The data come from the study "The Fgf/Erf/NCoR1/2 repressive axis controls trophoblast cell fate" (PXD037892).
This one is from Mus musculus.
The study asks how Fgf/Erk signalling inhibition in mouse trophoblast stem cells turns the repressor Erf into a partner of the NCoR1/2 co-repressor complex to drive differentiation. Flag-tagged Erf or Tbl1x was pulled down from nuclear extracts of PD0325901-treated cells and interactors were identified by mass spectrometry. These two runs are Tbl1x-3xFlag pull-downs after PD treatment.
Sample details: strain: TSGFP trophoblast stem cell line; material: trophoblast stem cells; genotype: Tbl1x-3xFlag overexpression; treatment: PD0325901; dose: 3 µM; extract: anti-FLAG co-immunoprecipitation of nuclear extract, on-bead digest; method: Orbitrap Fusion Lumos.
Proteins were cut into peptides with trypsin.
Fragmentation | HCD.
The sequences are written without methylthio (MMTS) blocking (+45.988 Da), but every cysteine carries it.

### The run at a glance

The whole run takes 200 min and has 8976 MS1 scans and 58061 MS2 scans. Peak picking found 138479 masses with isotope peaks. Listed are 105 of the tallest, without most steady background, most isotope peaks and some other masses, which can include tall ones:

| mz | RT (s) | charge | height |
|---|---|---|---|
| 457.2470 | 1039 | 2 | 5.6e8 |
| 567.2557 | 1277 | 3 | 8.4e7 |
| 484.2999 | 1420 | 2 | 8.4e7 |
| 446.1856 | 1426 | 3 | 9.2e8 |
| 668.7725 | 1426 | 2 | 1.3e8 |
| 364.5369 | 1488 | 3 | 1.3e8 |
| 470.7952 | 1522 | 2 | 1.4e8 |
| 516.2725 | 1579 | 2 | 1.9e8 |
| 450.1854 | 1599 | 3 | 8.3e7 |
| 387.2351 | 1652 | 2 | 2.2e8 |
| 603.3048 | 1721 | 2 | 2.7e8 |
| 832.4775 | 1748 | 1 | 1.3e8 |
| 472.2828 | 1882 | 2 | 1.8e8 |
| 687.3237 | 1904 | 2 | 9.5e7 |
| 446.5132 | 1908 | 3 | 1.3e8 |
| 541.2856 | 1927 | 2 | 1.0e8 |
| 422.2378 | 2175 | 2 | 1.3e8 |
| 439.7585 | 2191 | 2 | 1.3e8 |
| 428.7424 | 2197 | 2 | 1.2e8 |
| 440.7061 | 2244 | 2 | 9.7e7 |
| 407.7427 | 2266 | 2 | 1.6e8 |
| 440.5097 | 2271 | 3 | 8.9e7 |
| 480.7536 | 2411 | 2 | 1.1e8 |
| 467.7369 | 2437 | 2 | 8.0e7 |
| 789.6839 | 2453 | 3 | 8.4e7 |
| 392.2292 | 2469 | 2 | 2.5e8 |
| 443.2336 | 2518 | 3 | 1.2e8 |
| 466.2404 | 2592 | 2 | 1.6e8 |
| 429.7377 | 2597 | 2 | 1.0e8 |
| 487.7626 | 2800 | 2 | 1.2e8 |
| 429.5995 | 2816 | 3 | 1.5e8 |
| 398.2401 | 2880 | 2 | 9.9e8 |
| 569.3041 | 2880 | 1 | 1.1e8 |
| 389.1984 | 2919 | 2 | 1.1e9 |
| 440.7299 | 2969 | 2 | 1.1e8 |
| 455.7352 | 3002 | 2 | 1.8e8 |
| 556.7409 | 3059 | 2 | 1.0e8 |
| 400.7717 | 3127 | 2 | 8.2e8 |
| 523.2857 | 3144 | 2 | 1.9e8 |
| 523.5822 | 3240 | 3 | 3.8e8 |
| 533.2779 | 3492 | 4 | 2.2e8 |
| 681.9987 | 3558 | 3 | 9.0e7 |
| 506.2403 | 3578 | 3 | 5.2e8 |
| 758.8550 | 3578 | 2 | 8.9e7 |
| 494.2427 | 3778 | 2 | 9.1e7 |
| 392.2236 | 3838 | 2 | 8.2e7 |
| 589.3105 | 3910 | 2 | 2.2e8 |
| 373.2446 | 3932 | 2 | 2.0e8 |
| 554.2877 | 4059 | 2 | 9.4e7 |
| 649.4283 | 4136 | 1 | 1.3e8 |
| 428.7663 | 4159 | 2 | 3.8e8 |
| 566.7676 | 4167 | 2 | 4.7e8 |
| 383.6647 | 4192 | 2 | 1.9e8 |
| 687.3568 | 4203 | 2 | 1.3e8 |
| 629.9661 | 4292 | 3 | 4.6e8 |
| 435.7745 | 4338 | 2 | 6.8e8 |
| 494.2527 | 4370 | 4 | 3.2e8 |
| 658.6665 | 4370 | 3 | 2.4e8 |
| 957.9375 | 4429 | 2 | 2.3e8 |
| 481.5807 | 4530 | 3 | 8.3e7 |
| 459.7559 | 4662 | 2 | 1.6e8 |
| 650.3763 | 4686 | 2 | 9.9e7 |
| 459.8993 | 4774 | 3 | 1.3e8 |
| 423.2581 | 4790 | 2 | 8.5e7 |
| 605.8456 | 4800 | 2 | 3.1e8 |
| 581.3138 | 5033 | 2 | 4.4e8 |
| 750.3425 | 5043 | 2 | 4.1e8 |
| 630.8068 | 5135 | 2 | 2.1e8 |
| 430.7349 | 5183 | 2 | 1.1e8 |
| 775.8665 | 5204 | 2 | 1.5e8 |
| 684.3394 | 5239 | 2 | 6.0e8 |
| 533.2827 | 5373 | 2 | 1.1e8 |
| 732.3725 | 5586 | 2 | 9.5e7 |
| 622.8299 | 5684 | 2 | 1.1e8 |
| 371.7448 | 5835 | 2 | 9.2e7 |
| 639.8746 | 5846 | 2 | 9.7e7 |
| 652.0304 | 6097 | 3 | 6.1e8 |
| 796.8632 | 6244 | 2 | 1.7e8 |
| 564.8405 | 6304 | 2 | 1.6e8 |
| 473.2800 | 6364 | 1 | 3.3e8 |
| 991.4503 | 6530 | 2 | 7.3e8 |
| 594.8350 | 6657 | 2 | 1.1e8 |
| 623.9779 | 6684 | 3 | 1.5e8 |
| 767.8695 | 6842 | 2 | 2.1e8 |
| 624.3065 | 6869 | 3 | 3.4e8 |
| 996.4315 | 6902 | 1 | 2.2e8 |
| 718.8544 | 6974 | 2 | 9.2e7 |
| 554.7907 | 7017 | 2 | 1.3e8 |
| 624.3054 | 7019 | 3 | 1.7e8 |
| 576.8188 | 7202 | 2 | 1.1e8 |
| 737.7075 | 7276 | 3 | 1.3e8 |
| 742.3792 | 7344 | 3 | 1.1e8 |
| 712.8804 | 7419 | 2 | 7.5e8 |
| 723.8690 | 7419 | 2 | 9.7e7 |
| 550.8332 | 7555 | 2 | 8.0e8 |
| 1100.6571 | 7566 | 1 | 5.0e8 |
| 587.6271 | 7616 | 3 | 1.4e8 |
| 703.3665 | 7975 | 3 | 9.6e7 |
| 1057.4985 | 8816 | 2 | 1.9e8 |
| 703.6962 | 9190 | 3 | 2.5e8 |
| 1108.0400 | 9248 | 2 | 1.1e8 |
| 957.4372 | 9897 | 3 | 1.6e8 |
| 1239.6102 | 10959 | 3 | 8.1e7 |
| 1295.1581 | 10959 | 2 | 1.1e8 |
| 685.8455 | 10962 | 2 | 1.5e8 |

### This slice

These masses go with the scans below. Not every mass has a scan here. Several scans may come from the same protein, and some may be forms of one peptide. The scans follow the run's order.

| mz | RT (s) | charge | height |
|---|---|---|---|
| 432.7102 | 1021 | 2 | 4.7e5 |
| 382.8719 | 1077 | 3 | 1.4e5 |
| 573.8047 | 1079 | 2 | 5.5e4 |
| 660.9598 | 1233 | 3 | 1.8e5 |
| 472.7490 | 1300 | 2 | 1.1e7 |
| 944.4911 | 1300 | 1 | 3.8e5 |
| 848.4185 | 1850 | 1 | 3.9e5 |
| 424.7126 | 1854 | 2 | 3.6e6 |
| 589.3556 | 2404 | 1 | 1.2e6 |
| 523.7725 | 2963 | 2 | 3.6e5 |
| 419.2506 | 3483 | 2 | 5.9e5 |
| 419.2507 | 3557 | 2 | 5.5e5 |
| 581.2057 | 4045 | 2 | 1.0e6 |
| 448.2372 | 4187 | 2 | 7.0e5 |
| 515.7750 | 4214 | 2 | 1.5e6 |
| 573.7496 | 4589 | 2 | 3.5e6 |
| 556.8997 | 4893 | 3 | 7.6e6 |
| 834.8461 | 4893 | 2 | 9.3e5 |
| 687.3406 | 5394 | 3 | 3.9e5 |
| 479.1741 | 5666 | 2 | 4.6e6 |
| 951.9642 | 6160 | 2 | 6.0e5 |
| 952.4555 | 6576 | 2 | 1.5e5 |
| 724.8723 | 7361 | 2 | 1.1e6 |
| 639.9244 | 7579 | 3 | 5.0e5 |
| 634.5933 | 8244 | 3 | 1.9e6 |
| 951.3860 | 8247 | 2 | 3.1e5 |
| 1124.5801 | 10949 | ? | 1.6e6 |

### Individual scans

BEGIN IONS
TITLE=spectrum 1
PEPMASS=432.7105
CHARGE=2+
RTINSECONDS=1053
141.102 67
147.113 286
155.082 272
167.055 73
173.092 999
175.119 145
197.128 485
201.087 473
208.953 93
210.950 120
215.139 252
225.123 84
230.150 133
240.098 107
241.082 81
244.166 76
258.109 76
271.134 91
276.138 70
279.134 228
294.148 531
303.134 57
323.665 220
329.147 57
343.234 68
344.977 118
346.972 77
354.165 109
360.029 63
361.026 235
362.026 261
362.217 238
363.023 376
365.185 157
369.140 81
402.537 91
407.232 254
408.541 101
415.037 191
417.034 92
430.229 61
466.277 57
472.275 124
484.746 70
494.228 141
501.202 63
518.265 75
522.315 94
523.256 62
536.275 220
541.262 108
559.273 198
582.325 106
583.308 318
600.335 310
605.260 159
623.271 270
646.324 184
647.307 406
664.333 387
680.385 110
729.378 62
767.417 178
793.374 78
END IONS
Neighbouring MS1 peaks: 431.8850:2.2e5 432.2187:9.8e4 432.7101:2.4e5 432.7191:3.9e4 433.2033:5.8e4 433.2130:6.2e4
Candidate sequences:
  AEQEIM[Oxidation]K	confident
Assigned peaks: 147.113 = y1 | 173.092 = a2 | 201.087 = b2 | 230.150 = y2-CH4SO | 276.138 = y2-H2O | 294.148 = y2 | 323.665 = y5-H2O^2 | 329.147 = b3 | 343.234 = y3-CH4SO | 407.232 = y3 | 472.275 = y4-CH4SO | 518.265 = y4-H2O | 536.275 = y4 | 600.335 = y5-CH4SO | 646.324 = y5-H2O | 647.307 = y5-NH3 | 664.333 = y5 | 729.378 = y6-CH4SO | 793.374 = y6

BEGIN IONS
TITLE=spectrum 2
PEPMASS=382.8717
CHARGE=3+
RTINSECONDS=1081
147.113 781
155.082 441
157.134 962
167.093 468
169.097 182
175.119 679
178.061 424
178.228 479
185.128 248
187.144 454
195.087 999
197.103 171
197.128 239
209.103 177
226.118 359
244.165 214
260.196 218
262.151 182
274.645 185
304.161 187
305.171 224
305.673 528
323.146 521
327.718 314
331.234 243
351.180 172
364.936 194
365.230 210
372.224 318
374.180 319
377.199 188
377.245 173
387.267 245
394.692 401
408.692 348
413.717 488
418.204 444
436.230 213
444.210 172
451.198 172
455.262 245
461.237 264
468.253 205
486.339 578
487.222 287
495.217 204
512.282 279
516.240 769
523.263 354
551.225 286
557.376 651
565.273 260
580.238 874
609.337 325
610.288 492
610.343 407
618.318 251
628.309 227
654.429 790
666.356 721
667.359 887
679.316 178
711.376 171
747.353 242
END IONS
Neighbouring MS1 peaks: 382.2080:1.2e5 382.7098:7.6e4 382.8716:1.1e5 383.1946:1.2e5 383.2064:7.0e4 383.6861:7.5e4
Candidate sequences:
  GHQLENHALK	confident
Assigned peaks: 147.113 = y1 | 167.093 = a2 | 195.087 = b2 | 260.196 = y2 | 323.146 = b3 | 331.234 = y3 | 377.199 = precursor-NH3^3 | 408.692 = b7^2 | 436.230 = b4 | 444.210 = b8^2 | 468.253 = y8-NH3^2 | 565.273 = b5 | 679.316 = b6 | 711.376 = y6

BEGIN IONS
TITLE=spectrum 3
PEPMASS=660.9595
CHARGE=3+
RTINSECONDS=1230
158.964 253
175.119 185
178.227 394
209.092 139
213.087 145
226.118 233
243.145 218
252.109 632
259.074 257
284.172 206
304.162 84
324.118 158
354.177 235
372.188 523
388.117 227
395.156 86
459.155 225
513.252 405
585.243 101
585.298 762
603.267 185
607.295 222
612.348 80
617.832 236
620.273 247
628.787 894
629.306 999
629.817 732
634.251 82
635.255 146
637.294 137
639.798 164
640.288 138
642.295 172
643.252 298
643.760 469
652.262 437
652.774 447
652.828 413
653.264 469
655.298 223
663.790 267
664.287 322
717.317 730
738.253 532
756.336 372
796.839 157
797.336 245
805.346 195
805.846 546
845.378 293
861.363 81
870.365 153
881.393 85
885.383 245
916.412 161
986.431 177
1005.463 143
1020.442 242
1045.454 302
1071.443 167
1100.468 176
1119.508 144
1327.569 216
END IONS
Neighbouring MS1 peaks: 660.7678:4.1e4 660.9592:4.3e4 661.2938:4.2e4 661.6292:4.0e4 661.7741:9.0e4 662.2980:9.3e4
Candidate sequences: no reliable match

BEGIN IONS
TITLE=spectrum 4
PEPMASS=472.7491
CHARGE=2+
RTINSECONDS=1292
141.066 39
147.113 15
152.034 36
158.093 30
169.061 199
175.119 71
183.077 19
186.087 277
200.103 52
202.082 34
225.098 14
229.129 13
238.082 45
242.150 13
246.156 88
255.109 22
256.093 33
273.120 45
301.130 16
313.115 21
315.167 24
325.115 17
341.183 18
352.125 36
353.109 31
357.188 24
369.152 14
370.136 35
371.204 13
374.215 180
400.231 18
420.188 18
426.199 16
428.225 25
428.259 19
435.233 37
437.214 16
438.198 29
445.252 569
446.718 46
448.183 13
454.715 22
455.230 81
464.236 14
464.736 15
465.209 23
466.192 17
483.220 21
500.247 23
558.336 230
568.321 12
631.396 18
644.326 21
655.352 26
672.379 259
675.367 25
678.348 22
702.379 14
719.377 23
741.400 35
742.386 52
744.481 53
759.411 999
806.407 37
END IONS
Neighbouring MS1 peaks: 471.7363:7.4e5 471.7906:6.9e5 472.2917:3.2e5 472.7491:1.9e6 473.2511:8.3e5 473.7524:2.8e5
Candidate sequences:
  GQSNLAQAR	confident
Assigned peaks: 158.093 = a2 | 169.061 = b2-NH3 | 175.119 = y1 | 186.087 = b2 | 200.103 = int AQ | 202.082 = int SN | 229.129 = y2-NH3 | 246.156 = y2 | 255.109 = b3-H2O | 256.093 = b3-NH3 | 273.120 = b3 | 315.167 = int SNL | 357.188 = y3-NH3 | 369.152 = b4-H2O | 370.136 = b4-NH3 | 371.204 = y7-H2O^2 | 374.215 = y3 | 428.225 = y4-NH3 | 435.233 = y8-H2O^2 | 445.252 = y4 | 464.236 = precursor-NH3^2 | 464.736 = precursor-NH3^2 13C | 483.220 = b5-NH3 | 500.247 = b5 | 558.336 = y5 | 655.352 = y6-NH3 | 672.379 = y6 | 741.400 = y7-H2O | 742.386 = y7-NH3 | 759.411 = y7

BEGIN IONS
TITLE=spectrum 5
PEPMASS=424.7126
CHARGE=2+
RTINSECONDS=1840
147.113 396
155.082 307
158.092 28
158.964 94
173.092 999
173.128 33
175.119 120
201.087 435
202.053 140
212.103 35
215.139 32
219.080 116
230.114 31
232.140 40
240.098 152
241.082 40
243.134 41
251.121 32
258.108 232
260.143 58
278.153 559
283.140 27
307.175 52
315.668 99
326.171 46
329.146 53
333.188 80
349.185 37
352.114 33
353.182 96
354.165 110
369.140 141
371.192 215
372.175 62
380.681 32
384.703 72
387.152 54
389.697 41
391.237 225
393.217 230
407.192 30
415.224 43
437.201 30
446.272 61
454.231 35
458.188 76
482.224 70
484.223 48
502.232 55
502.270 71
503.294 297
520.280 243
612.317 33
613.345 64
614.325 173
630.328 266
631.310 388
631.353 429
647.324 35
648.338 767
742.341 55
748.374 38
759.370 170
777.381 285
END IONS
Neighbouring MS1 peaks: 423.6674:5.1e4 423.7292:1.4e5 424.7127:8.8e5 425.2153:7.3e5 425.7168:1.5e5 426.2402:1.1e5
Relative to scan 1, this peptide measures about 16.00 Da lighter. The peaks in common include that scan's b2, b3 and y1. Shifted by that mass: that scan's y2 to 278.153, y3 to 391.237, y4 to 520.280, y5 to 648.338, y6 to 777.381.
Candidate sequences:
  AEQEIMK	confident
Assigned peaks: 147.113 = y1 | 173.092 = a2 | 201.087 = b2 | 215.139 = int EI-CO | 230.114 = int EQ-CO | 240.098 = int EQ-H2O | 243.134 = int EI | 258.108 = int EQ | 260.143 = y2-H2O | 278.153 = y2 | 315.668 = y5-H2O^2 | 329.146 = b3 | 353.182 = int QEI-H2O | 369.140 = int EQE-H2O | 371.192 = int QEI | 380.681 = y6-NH3^2 | 387.152 = int EQE | 391.237 = y3 | 458.188 = b4 | 502.232 = int QEIM | 502.270 = y4-H2O | 520.280 = y4 | 630.328 = y5-H2O | 631.310 = y5-NH3 | 648.338 = y5 | 759.370 = y6-H2O | 777.381 = y6
Looks chimeric with: AM[Oxidation]QGLTGR, 2+, precursor 425.22. Ions: 175.119 = y1 | 219.080 = b2 | 232.140 = y2 | 333.188 = y3 | 446.272 = y4 | 503.294 = y5 | 631.353 = y6

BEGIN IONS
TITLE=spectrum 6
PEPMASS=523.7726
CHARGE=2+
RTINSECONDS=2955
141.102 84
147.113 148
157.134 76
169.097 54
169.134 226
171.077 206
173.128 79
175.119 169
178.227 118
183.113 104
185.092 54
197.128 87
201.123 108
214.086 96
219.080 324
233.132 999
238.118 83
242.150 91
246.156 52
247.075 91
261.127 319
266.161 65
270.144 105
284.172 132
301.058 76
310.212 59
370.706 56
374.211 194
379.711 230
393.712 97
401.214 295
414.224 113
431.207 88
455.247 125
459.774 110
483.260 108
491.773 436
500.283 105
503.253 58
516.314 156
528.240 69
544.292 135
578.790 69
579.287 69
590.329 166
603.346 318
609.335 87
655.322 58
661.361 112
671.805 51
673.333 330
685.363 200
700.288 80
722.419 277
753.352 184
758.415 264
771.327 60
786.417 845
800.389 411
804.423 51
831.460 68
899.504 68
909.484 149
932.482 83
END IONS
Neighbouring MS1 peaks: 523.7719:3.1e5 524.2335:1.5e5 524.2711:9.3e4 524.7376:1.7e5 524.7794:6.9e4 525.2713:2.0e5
Candidate sequences:
  M[Oxidation]ILEIM[Oxidation]HK	confident
Assigned peaks: 147.113 = y1 | 197.128 = b2-CH4SO | 233.132 = a2 | 261.127 = b2 | 266.161 = y2-H2O | 284.172 = y2 | 310.212 = b3-CH4SO | 374.211 = b3 | 393.712 = y6^2 | 431.207 = y3 | 491.773 = precursor-CH4SO^2 | 503.253 = b4 | 544.292 = y4 | 609.335 = y5-CH4SO | 655.322 = y5-H2O | 673.333 = y5 | 722.419 = y6-CH4SO | 786.417 = y6 | 899.504 = y7
Looks chimeric with: LSSPATLNSR, 2+, precursor 523.29. Ions: 175.119 = y1 | 201.123 = b2 | 590.329 = y5 | 661.361 = y6 | 758.415 = y7 | 932.482 = y9

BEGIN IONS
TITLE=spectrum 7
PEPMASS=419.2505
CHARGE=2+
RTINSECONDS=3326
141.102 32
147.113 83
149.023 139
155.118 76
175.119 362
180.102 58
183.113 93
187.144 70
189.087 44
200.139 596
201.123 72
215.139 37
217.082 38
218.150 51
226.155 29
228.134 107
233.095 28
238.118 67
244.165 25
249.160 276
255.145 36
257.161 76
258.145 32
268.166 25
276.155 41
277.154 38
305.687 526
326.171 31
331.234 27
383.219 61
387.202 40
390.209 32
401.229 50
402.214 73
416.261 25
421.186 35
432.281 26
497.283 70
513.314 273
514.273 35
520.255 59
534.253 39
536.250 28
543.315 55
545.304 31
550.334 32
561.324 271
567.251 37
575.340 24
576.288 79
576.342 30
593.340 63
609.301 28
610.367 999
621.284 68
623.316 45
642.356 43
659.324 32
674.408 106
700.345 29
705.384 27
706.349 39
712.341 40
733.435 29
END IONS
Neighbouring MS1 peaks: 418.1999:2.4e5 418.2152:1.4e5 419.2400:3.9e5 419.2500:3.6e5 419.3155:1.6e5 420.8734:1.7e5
Candidate sequences:
  NIPPQLR	doubtful
Assigned peaks: 175.119 = y1 | 200.139 = a2 | 228.134 = b2 | 257.161 = y4^2 | 305.687 = y5^2 | 416.261 = y3 | 513.314 = y4 | 593.340 = y5-NH3 | 610.367 = y5

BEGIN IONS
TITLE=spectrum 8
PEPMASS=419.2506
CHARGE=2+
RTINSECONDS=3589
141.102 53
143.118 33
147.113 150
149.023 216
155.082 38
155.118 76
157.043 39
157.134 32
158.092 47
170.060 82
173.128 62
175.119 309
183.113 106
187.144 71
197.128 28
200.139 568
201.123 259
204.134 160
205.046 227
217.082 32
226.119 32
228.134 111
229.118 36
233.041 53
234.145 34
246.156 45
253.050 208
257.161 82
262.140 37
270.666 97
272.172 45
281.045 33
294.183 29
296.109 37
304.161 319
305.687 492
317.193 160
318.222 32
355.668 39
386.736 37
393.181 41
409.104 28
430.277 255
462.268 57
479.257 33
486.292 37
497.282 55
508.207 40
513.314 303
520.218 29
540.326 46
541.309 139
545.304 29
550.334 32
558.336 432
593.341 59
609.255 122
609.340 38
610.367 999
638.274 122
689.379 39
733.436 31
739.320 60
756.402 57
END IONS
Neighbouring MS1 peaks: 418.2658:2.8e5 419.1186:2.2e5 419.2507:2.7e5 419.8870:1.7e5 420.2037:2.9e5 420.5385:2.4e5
Candidate sequences: no peptide assigned

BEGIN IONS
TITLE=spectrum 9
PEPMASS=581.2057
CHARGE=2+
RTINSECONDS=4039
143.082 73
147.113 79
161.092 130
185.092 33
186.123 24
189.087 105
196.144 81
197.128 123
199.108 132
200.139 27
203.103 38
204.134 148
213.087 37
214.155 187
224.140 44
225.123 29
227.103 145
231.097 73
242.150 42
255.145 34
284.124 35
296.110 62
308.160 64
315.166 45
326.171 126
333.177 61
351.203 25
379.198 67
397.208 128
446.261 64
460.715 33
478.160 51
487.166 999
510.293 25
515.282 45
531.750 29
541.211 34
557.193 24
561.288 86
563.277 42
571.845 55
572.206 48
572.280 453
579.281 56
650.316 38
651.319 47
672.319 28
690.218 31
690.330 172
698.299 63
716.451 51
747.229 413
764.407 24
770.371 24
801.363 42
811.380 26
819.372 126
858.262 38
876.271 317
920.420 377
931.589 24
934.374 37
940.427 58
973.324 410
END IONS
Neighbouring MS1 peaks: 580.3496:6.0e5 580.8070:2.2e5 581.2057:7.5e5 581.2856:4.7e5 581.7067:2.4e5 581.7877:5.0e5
Candidate sequences:
  STPEGCSSACK	confident
Assigned peaks: 147.113 = y1 | 161.092 = a2 | 189.087 = b2 | 199.108 = int TP | 227.103 = int PE | 284.124 = int PEG | 296.110 = y2 | 478.160 = y9-H2O^2 | 487.166 = y9^2 | 541.211 = y5 | 572.206 = precursor-H2O^2 | 747.229 = y7 | 858.262 = y8-H2O | 876.271 = y8 | 973.324 = y9

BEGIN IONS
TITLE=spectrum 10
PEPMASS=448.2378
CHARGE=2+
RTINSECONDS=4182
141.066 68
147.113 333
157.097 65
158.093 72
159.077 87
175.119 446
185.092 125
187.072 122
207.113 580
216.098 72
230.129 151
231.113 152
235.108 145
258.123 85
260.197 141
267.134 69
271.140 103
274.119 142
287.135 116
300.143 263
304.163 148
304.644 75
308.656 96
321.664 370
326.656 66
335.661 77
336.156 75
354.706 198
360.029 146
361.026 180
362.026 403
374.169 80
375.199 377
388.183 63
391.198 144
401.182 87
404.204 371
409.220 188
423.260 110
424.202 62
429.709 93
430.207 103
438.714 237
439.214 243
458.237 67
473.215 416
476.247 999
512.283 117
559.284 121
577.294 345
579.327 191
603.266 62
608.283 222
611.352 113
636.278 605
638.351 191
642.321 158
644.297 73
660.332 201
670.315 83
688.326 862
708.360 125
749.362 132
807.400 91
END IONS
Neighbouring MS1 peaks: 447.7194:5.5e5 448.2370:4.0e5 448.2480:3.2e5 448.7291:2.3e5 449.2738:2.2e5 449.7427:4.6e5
Candidate sequences:
  WASQYLK	fairly confident
Assigned peaks: 147.113 = y1 | 230.129 = a2 | 258.123 = b2 | 260.197 = y2 | 423.260 = y3 | 473.215 = b4 | 608.283 = a5 | 636.278 = b5 | 638.351 = y5 | 749.362 = b6

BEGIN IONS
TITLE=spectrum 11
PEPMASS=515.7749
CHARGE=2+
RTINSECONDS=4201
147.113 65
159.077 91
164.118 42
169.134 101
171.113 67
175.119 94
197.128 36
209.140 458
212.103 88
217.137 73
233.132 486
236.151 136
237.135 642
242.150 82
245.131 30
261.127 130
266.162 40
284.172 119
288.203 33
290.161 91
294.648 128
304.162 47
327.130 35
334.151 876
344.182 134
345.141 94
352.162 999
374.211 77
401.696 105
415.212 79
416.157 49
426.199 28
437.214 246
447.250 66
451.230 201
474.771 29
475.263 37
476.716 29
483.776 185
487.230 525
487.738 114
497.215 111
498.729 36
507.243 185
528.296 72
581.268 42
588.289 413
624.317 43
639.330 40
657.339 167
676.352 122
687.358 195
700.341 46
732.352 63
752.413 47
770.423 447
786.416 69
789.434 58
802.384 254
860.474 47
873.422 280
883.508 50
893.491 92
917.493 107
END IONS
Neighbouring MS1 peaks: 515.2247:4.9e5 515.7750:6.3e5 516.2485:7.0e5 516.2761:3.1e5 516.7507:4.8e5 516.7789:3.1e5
Compared with scan 6, the neutral mass is about 16.00 Da lighter. The peaks in common include scan 6's b2, b3, y1 and y2. Moved by the same mass: scan 6's y3 to 415.212, y4 to 528.296, y5 to 657.339, y6 to 770.423, y7 to 883.508.
Candidate sequences:
  M[Oxidation]ILEIMHK	confident
Assigned peaks: 147.113 = y1 | 197.128 = b2-CH4SO | 233.132 = a2 | 261.127 = b2 | 266.162 = y2-H2O | 284.172 = y2 | 374.211 = b3 | 415.212 = y3 | 483.776 = precursor-CH4SO^2 | 528.296 = y4 | 639.330 = y5-H2O | 657.339 = y5 | 752.413 = y6-H2O | 770.423 = y6 | 883.508 = y7

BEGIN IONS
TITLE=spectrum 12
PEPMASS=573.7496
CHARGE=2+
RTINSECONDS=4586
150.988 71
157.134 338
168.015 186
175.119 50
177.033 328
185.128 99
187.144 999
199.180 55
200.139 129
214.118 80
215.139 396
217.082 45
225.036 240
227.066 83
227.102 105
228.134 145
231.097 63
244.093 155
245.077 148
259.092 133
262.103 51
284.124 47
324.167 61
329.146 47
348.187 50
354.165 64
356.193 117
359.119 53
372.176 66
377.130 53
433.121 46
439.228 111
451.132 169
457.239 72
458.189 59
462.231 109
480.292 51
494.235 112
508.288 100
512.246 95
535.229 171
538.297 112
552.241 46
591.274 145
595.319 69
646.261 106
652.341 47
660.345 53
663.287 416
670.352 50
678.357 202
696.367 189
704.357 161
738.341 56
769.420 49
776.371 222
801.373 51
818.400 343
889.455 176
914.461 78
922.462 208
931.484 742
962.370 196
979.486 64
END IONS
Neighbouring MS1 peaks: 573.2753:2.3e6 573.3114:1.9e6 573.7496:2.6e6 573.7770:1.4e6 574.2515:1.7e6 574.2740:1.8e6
Candidate sequences:
  AISVHSTPEGC	confident
Assigned peaks: 157.134 = a2 | 168.015 = y1 | 185.128 = b2 | 225.036 = y2 | 284.124 = int PEG | 324.167 = int SVH | 433.121 = y4-H2O | 451.132 = y4 | 480.292 = a5 | 508.288 = b5 | 595.319 = b6 | 678.357 = b7-H2O | 696.367 = b7 | 922.462 = b9 | 962.370 = y9 | 979.486 = b10

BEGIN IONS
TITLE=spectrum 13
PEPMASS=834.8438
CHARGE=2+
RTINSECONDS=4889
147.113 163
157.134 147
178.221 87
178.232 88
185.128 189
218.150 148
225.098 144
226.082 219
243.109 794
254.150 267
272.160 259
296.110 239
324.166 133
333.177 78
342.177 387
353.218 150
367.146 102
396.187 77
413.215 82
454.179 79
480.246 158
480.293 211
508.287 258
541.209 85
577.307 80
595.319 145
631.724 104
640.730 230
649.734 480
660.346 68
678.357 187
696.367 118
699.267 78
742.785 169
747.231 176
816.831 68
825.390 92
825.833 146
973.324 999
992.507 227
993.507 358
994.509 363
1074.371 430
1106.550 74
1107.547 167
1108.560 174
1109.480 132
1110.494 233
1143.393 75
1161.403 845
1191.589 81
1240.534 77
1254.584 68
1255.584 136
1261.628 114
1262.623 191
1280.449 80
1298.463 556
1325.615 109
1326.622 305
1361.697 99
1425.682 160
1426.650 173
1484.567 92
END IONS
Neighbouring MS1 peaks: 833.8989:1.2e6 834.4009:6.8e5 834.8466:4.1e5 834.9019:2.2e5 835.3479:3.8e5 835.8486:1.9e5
Compared with scan 9, the neutral mass is about 507.28 Da heavier. Shared peaks include scan 9's y1, y2, y5, y7 and y9. Shifted by that mass: that scan's b2 to 696.367 (b7 here).
Candidate sequences:
  AISVHSTPEGCSSACK	confident
Assigned peaks: 147.113 = y1 | 157.134 = a2 | 185.128 = b2 | 225.098 = int HS | 254.150 = b3-H2O | 272.160 = b3 | 296.110 = y2 | 324.166 = int SVH | 353.218 = b4-H2O | 367.146 = y3 | 454.179 = y4 | 480.293 = a5 | 508.287 = b5 | 541.209 = y5 | 577.307 = b6-H2O | 595.319 = b6 | 640.730 = y12-H2O^2 | 649.734 = y12^2 | 678.357 = b7-H2O | 696.367 = b7 | 699.267 = y13^2 | 742.785 = y14^2 | 747.231 = y7 | 825.833 = precursor-H2O^2 | 973.324 = y9 | 1074.371 = y10 | 1143.393 = y11-H2O | 1161.403 = y11 | 1280.449 = y12-H2O | 1298.463 = y12 | 1484.567 = y14

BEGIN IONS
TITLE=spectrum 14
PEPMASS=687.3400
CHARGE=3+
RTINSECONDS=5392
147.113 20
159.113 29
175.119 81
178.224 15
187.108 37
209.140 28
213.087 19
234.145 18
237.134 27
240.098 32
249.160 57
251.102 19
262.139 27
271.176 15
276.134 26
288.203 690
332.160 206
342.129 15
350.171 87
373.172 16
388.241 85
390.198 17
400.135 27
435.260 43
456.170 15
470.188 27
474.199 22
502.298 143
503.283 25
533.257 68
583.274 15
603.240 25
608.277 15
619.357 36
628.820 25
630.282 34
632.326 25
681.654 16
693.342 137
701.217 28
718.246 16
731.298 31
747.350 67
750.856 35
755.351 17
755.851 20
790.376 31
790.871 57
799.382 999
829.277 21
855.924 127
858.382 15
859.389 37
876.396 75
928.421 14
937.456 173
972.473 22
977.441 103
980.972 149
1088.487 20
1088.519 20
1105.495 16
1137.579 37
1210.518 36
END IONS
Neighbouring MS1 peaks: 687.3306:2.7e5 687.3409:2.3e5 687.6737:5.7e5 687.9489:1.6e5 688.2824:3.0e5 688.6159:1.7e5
Candidate sequences:
  VSYIPDEQITQGPEN[Deamidated]GRR	fairly confident
Assigned peaks: 159.113 = a2 | 175.119 = y1 | 187.108 = b2 | 213.087 = int PD | 251.102 = int SY | 332.160 = b3-H2O | 342.129 = int PDE | 350.171 = b3 | 388.241 = y3 | 470.188 = int PDEQ | 583.274 = int PDEQI | 628.820 = y11^2 | 693.342 = y12^2 | 750.856 = y13^2 | 790.376 = y14-H2O^2 | 790.871 = y14-NH3^2 | 799.382 = y14^2 | 855.924 = y15^2 | 937.456 = y16^2 | 980.972 = y17^2

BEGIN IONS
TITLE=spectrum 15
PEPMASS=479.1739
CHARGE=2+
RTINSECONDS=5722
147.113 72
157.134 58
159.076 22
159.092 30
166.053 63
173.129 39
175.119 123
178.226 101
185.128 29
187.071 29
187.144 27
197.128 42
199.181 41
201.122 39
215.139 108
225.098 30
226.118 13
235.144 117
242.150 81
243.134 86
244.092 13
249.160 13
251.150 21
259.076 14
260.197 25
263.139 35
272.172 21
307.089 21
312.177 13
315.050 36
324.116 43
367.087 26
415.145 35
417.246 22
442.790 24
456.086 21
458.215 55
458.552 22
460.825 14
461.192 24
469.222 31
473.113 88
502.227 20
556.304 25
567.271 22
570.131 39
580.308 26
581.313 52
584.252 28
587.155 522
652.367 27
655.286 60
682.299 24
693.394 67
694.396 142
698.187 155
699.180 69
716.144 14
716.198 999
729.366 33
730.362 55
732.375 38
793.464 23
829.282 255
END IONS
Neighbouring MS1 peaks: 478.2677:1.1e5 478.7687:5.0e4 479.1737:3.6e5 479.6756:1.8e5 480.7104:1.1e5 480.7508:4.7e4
Candidate sequences:
  GAIENCCR	confident
Assigned peaks: 157.134 = int AI-CO | 175.119 = y1 | 185.128 = int AI | 215.139 = int IE-CO | 242.150 = b3 | 243.134 = int IE | 244.092 = int EN | 307.089 = y2-NH3 | 324.116 = y2 | 415.145 = y6^2 | 456.086 = y3-NH3 | 473.113 = y3 | 570.131 = y4-NH3 | 587.155 = y4 | 698.187 = y5-H2O | 716.198 = y5 | 829.282 = y6

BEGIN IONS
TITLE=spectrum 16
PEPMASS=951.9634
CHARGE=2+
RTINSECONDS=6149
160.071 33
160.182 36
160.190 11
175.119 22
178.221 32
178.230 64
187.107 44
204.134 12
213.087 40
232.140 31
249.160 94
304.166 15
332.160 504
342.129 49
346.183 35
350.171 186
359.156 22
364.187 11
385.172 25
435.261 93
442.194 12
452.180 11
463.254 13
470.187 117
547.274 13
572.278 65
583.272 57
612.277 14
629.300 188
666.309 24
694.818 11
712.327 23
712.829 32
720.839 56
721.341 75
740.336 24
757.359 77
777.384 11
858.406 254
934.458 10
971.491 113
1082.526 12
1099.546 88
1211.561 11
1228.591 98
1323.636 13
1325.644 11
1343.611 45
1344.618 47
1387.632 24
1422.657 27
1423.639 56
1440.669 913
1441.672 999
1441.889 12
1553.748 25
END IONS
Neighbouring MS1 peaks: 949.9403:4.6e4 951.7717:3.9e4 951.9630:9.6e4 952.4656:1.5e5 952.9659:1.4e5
Against scan 14, the neutral mass is about 157.09 Da lighter. Shared peaks include scan 14's b2, b3 and y1. Moved by the same mass, divided by the ion's charge: that scan's y14^2 to 720.839 (y13^2 here), y15^2 to 777.384 (y14^2 here).
Candidate sequences:
  VSYIPDEQITQGPENGR	confident
Assigned peaks: 175.119 = y1 | 187.107 = b2 | 213.087 = int PD | 232.140 = y2 | 332.160 = b3-H2O | 342.129 = int PDE | 346.183 = y3 | 350.171 = b3 | 364.187 = int SYI | 435.261 = a4 | 463.254 = b4 | 470.187 = int PDEQ | 572.278 = y5 | 583.272 = int PDEQI | 612.277 = y6-NH3 | 629.300 = y6 | 712.327 = y13-NH3^2 | 712.829 = y13-NH3^2 13C | 720.839 = y13^2 | 721.341 = y13^2 13C | 740.336 = y7-NH3 | 757.359 = y7 | 777.384 = y14^2 | 858.406 = y8 | 971.491 = y9 | 1082.526 = y10-NH3 | 1099.546 = y10 | 1211.561 = y11-NH3 | 1228.591 = y11 | 1343.611 = y12 | 1344.618 = y12 13C | 1422.657 = y13-H2O | 1423.639 = y13-NH3 | 1440.669 = y13 | 1441.672 = y13 13C | 1553.748 = y14

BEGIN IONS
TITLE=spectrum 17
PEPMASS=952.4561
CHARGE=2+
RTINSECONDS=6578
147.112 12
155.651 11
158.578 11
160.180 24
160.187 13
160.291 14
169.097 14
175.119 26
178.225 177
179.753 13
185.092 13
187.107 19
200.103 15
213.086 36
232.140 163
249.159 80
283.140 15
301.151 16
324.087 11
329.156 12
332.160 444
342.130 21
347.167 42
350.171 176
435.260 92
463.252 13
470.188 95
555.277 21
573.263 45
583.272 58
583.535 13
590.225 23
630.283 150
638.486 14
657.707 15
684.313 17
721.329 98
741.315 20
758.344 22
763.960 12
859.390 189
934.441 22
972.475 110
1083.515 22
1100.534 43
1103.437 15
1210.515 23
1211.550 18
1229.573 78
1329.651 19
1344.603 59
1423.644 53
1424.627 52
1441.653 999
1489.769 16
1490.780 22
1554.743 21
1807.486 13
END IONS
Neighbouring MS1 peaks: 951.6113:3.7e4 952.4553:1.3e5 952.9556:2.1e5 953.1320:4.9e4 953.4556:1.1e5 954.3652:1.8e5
Against scan 16, this peptide measures about 0.99 Da heavier. The peaks in common include scan 16's b2, b3, b4, y1 and y2. Moved by the same mass: that scan's y3 to 347.167, y5 to 573.263, y6 to 630.283, y7 to 758.344, y8 to 859.390.
Candidate sequences:
  VSYIPDEQITQGPEN[Deamidated]GR	confident
Assigned peaks: 169.097 = b2-H2O | 175.119 = y1 | 185.092 = int PD-CO | 187.107 = b2 | 213.086 = int PD | 232.140 = y2 | 283.140 = int QGP | 329.156 = y3-H2O | 332.160 = b3-H2O | 342.130 = int PDE | 347.167 = y3 | 350.171 = b3 | 435.260 = a4 | 463.252 = b4 | 470.188 = int PDEQ | 573.263 = y5 | 583.272 = int PDEQI | 630.283 = y6 | 721.329 = y13^2 | 741.315 = y7-NH3 | 758.344 = y7 | 859.390 = y8 | 972.475 = y9 | 1083.515 = y10-NH3 | 1100.534 = y10 | 1229.573 = y11 | 1344.603 = y12 | 1423.644 = y13-H2O | 1424.627 = y13-NH3 | 1441.653 = y13 | 1554.743 = y14

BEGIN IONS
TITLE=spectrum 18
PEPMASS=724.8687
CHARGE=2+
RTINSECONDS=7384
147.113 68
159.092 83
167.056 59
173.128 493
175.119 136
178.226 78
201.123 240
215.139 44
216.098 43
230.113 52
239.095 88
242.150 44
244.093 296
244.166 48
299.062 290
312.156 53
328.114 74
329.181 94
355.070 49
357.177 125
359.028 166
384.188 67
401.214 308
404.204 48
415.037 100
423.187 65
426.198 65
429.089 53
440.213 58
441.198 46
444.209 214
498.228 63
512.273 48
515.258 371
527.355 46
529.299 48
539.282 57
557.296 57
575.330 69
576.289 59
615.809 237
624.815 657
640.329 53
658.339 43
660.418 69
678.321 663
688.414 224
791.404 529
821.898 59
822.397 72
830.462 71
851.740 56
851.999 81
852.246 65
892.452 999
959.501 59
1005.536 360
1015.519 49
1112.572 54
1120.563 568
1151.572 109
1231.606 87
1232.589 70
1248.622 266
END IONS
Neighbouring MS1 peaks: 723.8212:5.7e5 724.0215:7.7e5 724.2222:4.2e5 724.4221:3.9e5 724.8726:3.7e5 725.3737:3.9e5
Candidate sequences:
  SLQDLTLYNPER	fairly confident
Assigned peaks: 173.128 = a2 | 175.119 = y1 | 201.123 = b2 | 215.139 = int LT | 216.098 = int QD-CO | 242.150 = int LQ | 244.093 = int QD | 312.156 = b3-NH3 | 329.181 = b3 | 357.177 = int LQD | 384.188 = y3-NH3 | 401.214 = y3 | 426.198 = b4-H2O | 444.209 = b4 | 498.228 = y4-NH3 | 515.258 = y4 | 529.299 = a5 | 539.282 = b5-H2O | 557.296 = b5 | 615.809 = y10-H2O^2 | 624.815 = y10^2 | 640.329 = b6-H2O | 658.339 = b6 | 678.321 = y5 | 791.404 = y6 | 892.452 = y7 | 1005.536 = y8 | 1120.563 = y9 | 1231.606 = y10-NH3 | 1248.622 = y10

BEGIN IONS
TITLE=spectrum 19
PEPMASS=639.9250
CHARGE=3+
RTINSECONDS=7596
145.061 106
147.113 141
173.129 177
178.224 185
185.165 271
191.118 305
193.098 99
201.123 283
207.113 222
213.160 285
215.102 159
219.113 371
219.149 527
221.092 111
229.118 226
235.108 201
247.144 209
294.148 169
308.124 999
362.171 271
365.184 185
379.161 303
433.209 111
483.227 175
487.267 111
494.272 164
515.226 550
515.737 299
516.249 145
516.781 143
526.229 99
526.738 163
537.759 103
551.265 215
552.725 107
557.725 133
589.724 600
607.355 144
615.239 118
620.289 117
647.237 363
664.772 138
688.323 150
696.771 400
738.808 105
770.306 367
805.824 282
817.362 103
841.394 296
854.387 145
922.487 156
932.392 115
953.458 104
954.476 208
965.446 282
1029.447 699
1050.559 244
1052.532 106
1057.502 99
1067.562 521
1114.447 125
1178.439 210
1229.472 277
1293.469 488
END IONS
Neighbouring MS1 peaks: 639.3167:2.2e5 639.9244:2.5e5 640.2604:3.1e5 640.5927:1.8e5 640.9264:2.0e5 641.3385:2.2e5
Candidate sequences:
  SGYAFVDCPDEHWAM[Oxidation]K	confident
Assigned peaks: 145.061 = b2 | 147.113 = y1 | 191.118 = int AF-CO | 193.098 = int GY-CO | 207.113 = int YA-CO | 215.102 = int VD | 219.113 = int AF | 219.149 = int FV-CO | 221.092 = int GY | 235.108 = int YA | 247.144 = int FV | 294.148 = y2 | 308.124 = b3 | 362.171 = int FVD | 365.184 = y3 | 379.161 = b4 | 433.209 = int AFVD | 483.227 = y8-CH4SO^2 | 487.267 = y4-CH4SO | 515.226 = y8^2 | 526.229 = b5 | 551.265 = y4 | 557.725 = y9-CH4SO^2 | 589.724 = y9^2 | 615.239 = y10-CH4SO^2 | 647.237 = y10^2 | 664.772 = y11-CH4SO^2 | 688.323 = y5 | 696.771 = y11^2 | 770.306 = y12^2 | 805.824 = y13^2 | 817.362 = y6 | 932.392 = y7 | 965.446 = y8-CH4SO | 1029.447 = y8 | 1114.447 = y9-CH4SO | 1178.439 = y9 | 1229.472 = y10-CH4SO | 1293.469 = y10

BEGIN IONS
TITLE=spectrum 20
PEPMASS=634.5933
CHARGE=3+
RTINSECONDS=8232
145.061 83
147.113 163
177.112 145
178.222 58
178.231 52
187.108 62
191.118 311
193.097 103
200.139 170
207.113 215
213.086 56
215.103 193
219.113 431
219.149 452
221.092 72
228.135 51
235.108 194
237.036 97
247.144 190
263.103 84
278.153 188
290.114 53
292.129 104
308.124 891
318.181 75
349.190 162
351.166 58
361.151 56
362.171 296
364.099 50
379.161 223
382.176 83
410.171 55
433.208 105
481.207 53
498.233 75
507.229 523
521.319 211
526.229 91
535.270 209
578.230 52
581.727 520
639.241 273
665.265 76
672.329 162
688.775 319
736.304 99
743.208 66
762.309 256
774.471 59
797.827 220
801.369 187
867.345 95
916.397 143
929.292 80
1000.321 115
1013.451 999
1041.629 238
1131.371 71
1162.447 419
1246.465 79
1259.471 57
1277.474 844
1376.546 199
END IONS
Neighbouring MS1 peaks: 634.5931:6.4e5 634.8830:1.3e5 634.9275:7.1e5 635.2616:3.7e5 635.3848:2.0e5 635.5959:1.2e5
Compared with scan 19, this peptide measures about 16.00 Da lighter. Recurring here: scan 19's b2, b3, b4, b5 and y1. Moved by the same mass: that scan's y2 to 278.153, y3 to 349.190, y4 to 535.270, y5 to 672.329, y6 to 801.369.
Candidate sequences:
  SGYAFVDCPDEHWAMK	confident
Assigned peaks: 145.061 = b2 | 147.113 = y1 | 187.108 = int VD-CO | 191.118 = int AF-CO | 193.097 = int GY-CO | 207.113 = int YA-CO | 213.086 = int PD | 215.103 = int VD | 219.113 = int AF | 219.149 = int FV-CO | 221.092 = int GY | 235.108 = int YA | 247.144 = int FV | 278.153 = y2 | 290.114 = b3-H2O | 292.129 = int GYA | 308.124 = b3 | 318.181 = int AFV | 349.190 = y3 | 351.166 = a4 | 361.151 = b4-H2O | 362.171 = int FVD | 364.099 = int VDC | 379.161 = b4 | 382.176 = int YAF | 433.208 = int AFVD | 498.233 = a5 | 507.229 = y8^2 | 526.229 = b5 | 535.270 = y4 | 581.727 = y9^2 | 639.241 = y10^2 | 665.265 = int PDEHW | 672.329 = y5 | 688.775 = y11^2 | 736.304 = int PDEHWA | 762.309 = y12^2 | 797.827 = y13^2 | 801.369 = y6 | 916.397 = y7 | 1013.451 = y8 | 1162.447 = y9 | 1259.471 = y10-H2O | 1277.474 = y10 | 1376.546 = y11

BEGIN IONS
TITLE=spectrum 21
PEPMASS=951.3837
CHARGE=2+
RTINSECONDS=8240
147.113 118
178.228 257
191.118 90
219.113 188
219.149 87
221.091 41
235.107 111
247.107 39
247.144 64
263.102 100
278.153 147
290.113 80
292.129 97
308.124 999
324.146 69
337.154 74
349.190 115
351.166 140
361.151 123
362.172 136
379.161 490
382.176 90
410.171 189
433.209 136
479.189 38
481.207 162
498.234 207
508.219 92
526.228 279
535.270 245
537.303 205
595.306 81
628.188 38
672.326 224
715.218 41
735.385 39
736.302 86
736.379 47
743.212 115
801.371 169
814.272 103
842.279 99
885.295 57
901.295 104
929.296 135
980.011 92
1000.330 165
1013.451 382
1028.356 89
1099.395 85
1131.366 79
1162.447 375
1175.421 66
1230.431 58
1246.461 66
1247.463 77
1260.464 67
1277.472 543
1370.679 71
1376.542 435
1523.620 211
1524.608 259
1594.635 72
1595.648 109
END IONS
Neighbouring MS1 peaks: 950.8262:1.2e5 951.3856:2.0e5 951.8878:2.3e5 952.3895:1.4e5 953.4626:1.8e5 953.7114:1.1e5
Same neutral mass as scan 20, in a different charge state and at about the same time. The peaks in common include scan 20's y3, y4, y5, y6, y8, y9, y10 and y11.
Candidate sequences:
  SGYAFVDCPDEHWAMK	confident
Assigned peaks: 147.113 = y1 | 191.118 = int AF-CO | 219.113 = int AF | 219.149 = int FV-CO | 221.091 = int GY | 235.107 = int YA | 247.144 = int FV | 278.153 = y2 | 290.113 = b3-H2O | 292.129 = int GYA | 308.124 = b3 | 324.146 = int HW | 349.190 = y3 | 351.166 = a4 | 361.151 = b4-H2O | 362.172 = int FVD | 379.161 = b4 | 382.176 = int YAF | 433.209 = int AFVD | 479.189 = int PDEH | 498.234 = a5 | 508.219 = b5-H2O | 526.228 = b5 | 535.270 = y4 | 672.326 = y5 | 736.302 = int PDEHWA | 801.371 = y6 | 1013.451 = y8 | 1162.447 = y9 | 1277.472 = y10 | 1376.542 = y11 | 1523.620 = y12 | 1594.635 = y13 | 1595.648 = y13 13C

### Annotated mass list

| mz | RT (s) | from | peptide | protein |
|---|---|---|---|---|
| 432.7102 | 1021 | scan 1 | AEQEIM[Oxidation]K | Igf2bp1 |
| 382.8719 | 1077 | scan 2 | GHQLENHALK | Igf2bp1 |
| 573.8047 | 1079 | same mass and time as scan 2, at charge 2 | GHQLENHALK | Igf2bp1 |
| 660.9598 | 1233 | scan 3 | unlabelled | - |
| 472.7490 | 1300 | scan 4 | GQSNLAQAR | Igf2bp1 |
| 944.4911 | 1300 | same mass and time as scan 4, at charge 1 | GQSNLAQAR | Igf2bp1 |
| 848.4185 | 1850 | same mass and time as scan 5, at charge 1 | AEQEIMK | Igf2bp1 |
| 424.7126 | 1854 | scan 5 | AEQEIMK | Igf2bp1 |
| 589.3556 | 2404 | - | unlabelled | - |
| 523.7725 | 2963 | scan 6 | M[Oxidation]ILEIM[Oxidation]HK | Igf2bp1 |
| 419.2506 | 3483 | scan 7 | NIPPQLR (only a guess) | Igf2bp1, if the peptide is right |
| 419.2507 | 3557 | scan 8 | unlabelled | - |
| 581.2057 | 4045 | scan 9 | STPEGCSSACK | Igf2bp1 |
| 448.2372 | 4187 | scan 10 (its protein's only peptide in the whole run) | WASQYLK | Erp29 (rests on one peptide) |
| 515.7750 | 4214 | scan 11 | M[Oxidation]ILEIMHK | Igf2bp1 |
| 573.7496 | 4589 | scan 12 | AISVHSTPEGC | Igf2bp1 |
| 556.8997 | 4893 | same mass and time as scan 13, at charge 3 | AISVHSTPEGCSSACK | Igf2bp1 |
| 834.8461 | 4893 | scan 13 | AISVHSTPEGCSSACK | Igf2bp1 |
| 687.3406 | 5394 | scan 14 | VSYIPDEQITQGPEN[Deamidated]GRR | Igf2bp1 |
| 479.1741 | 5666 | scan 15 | GAIENCCR | Igf2bp1 |
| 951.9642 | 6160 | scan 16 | VSYIPDEQITQGPENGR | Igf2bp1 |
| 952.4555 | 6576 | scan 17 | VSYIPDEQITQGPEN[Deamidated]GR | Igf2bp1 |
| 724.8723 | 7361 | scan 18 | SLQDLTLYNPER | Igf2bp1 |
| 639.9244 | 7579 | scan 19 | SGYAFVDCPDEHWAM[Oxidation]K | Igf2bp1 |
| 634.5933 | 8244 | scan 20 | SGYAFVDCPDEHWAMK | Igf2bp1 |
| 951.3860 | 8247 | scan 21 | SGYAFVDCPDEHWAMK | Igf2bp1 |
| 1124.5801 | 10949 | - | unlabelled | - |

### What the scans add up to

- Scans 1, 2, 4, 5, 6, 9, 11, 12, 13, 14, 15, 16, 17, 18, 19, 20 and 21: 12 peptides of Insulin-like growth factor 2 mRNA-binding protein 1 (Igf2bp1, O88477). These scans cover residues 37-52, 141-168, 243-266, 314-325, 331-345 and 567-575 of its 577 residues. Scan 7 may belong here too.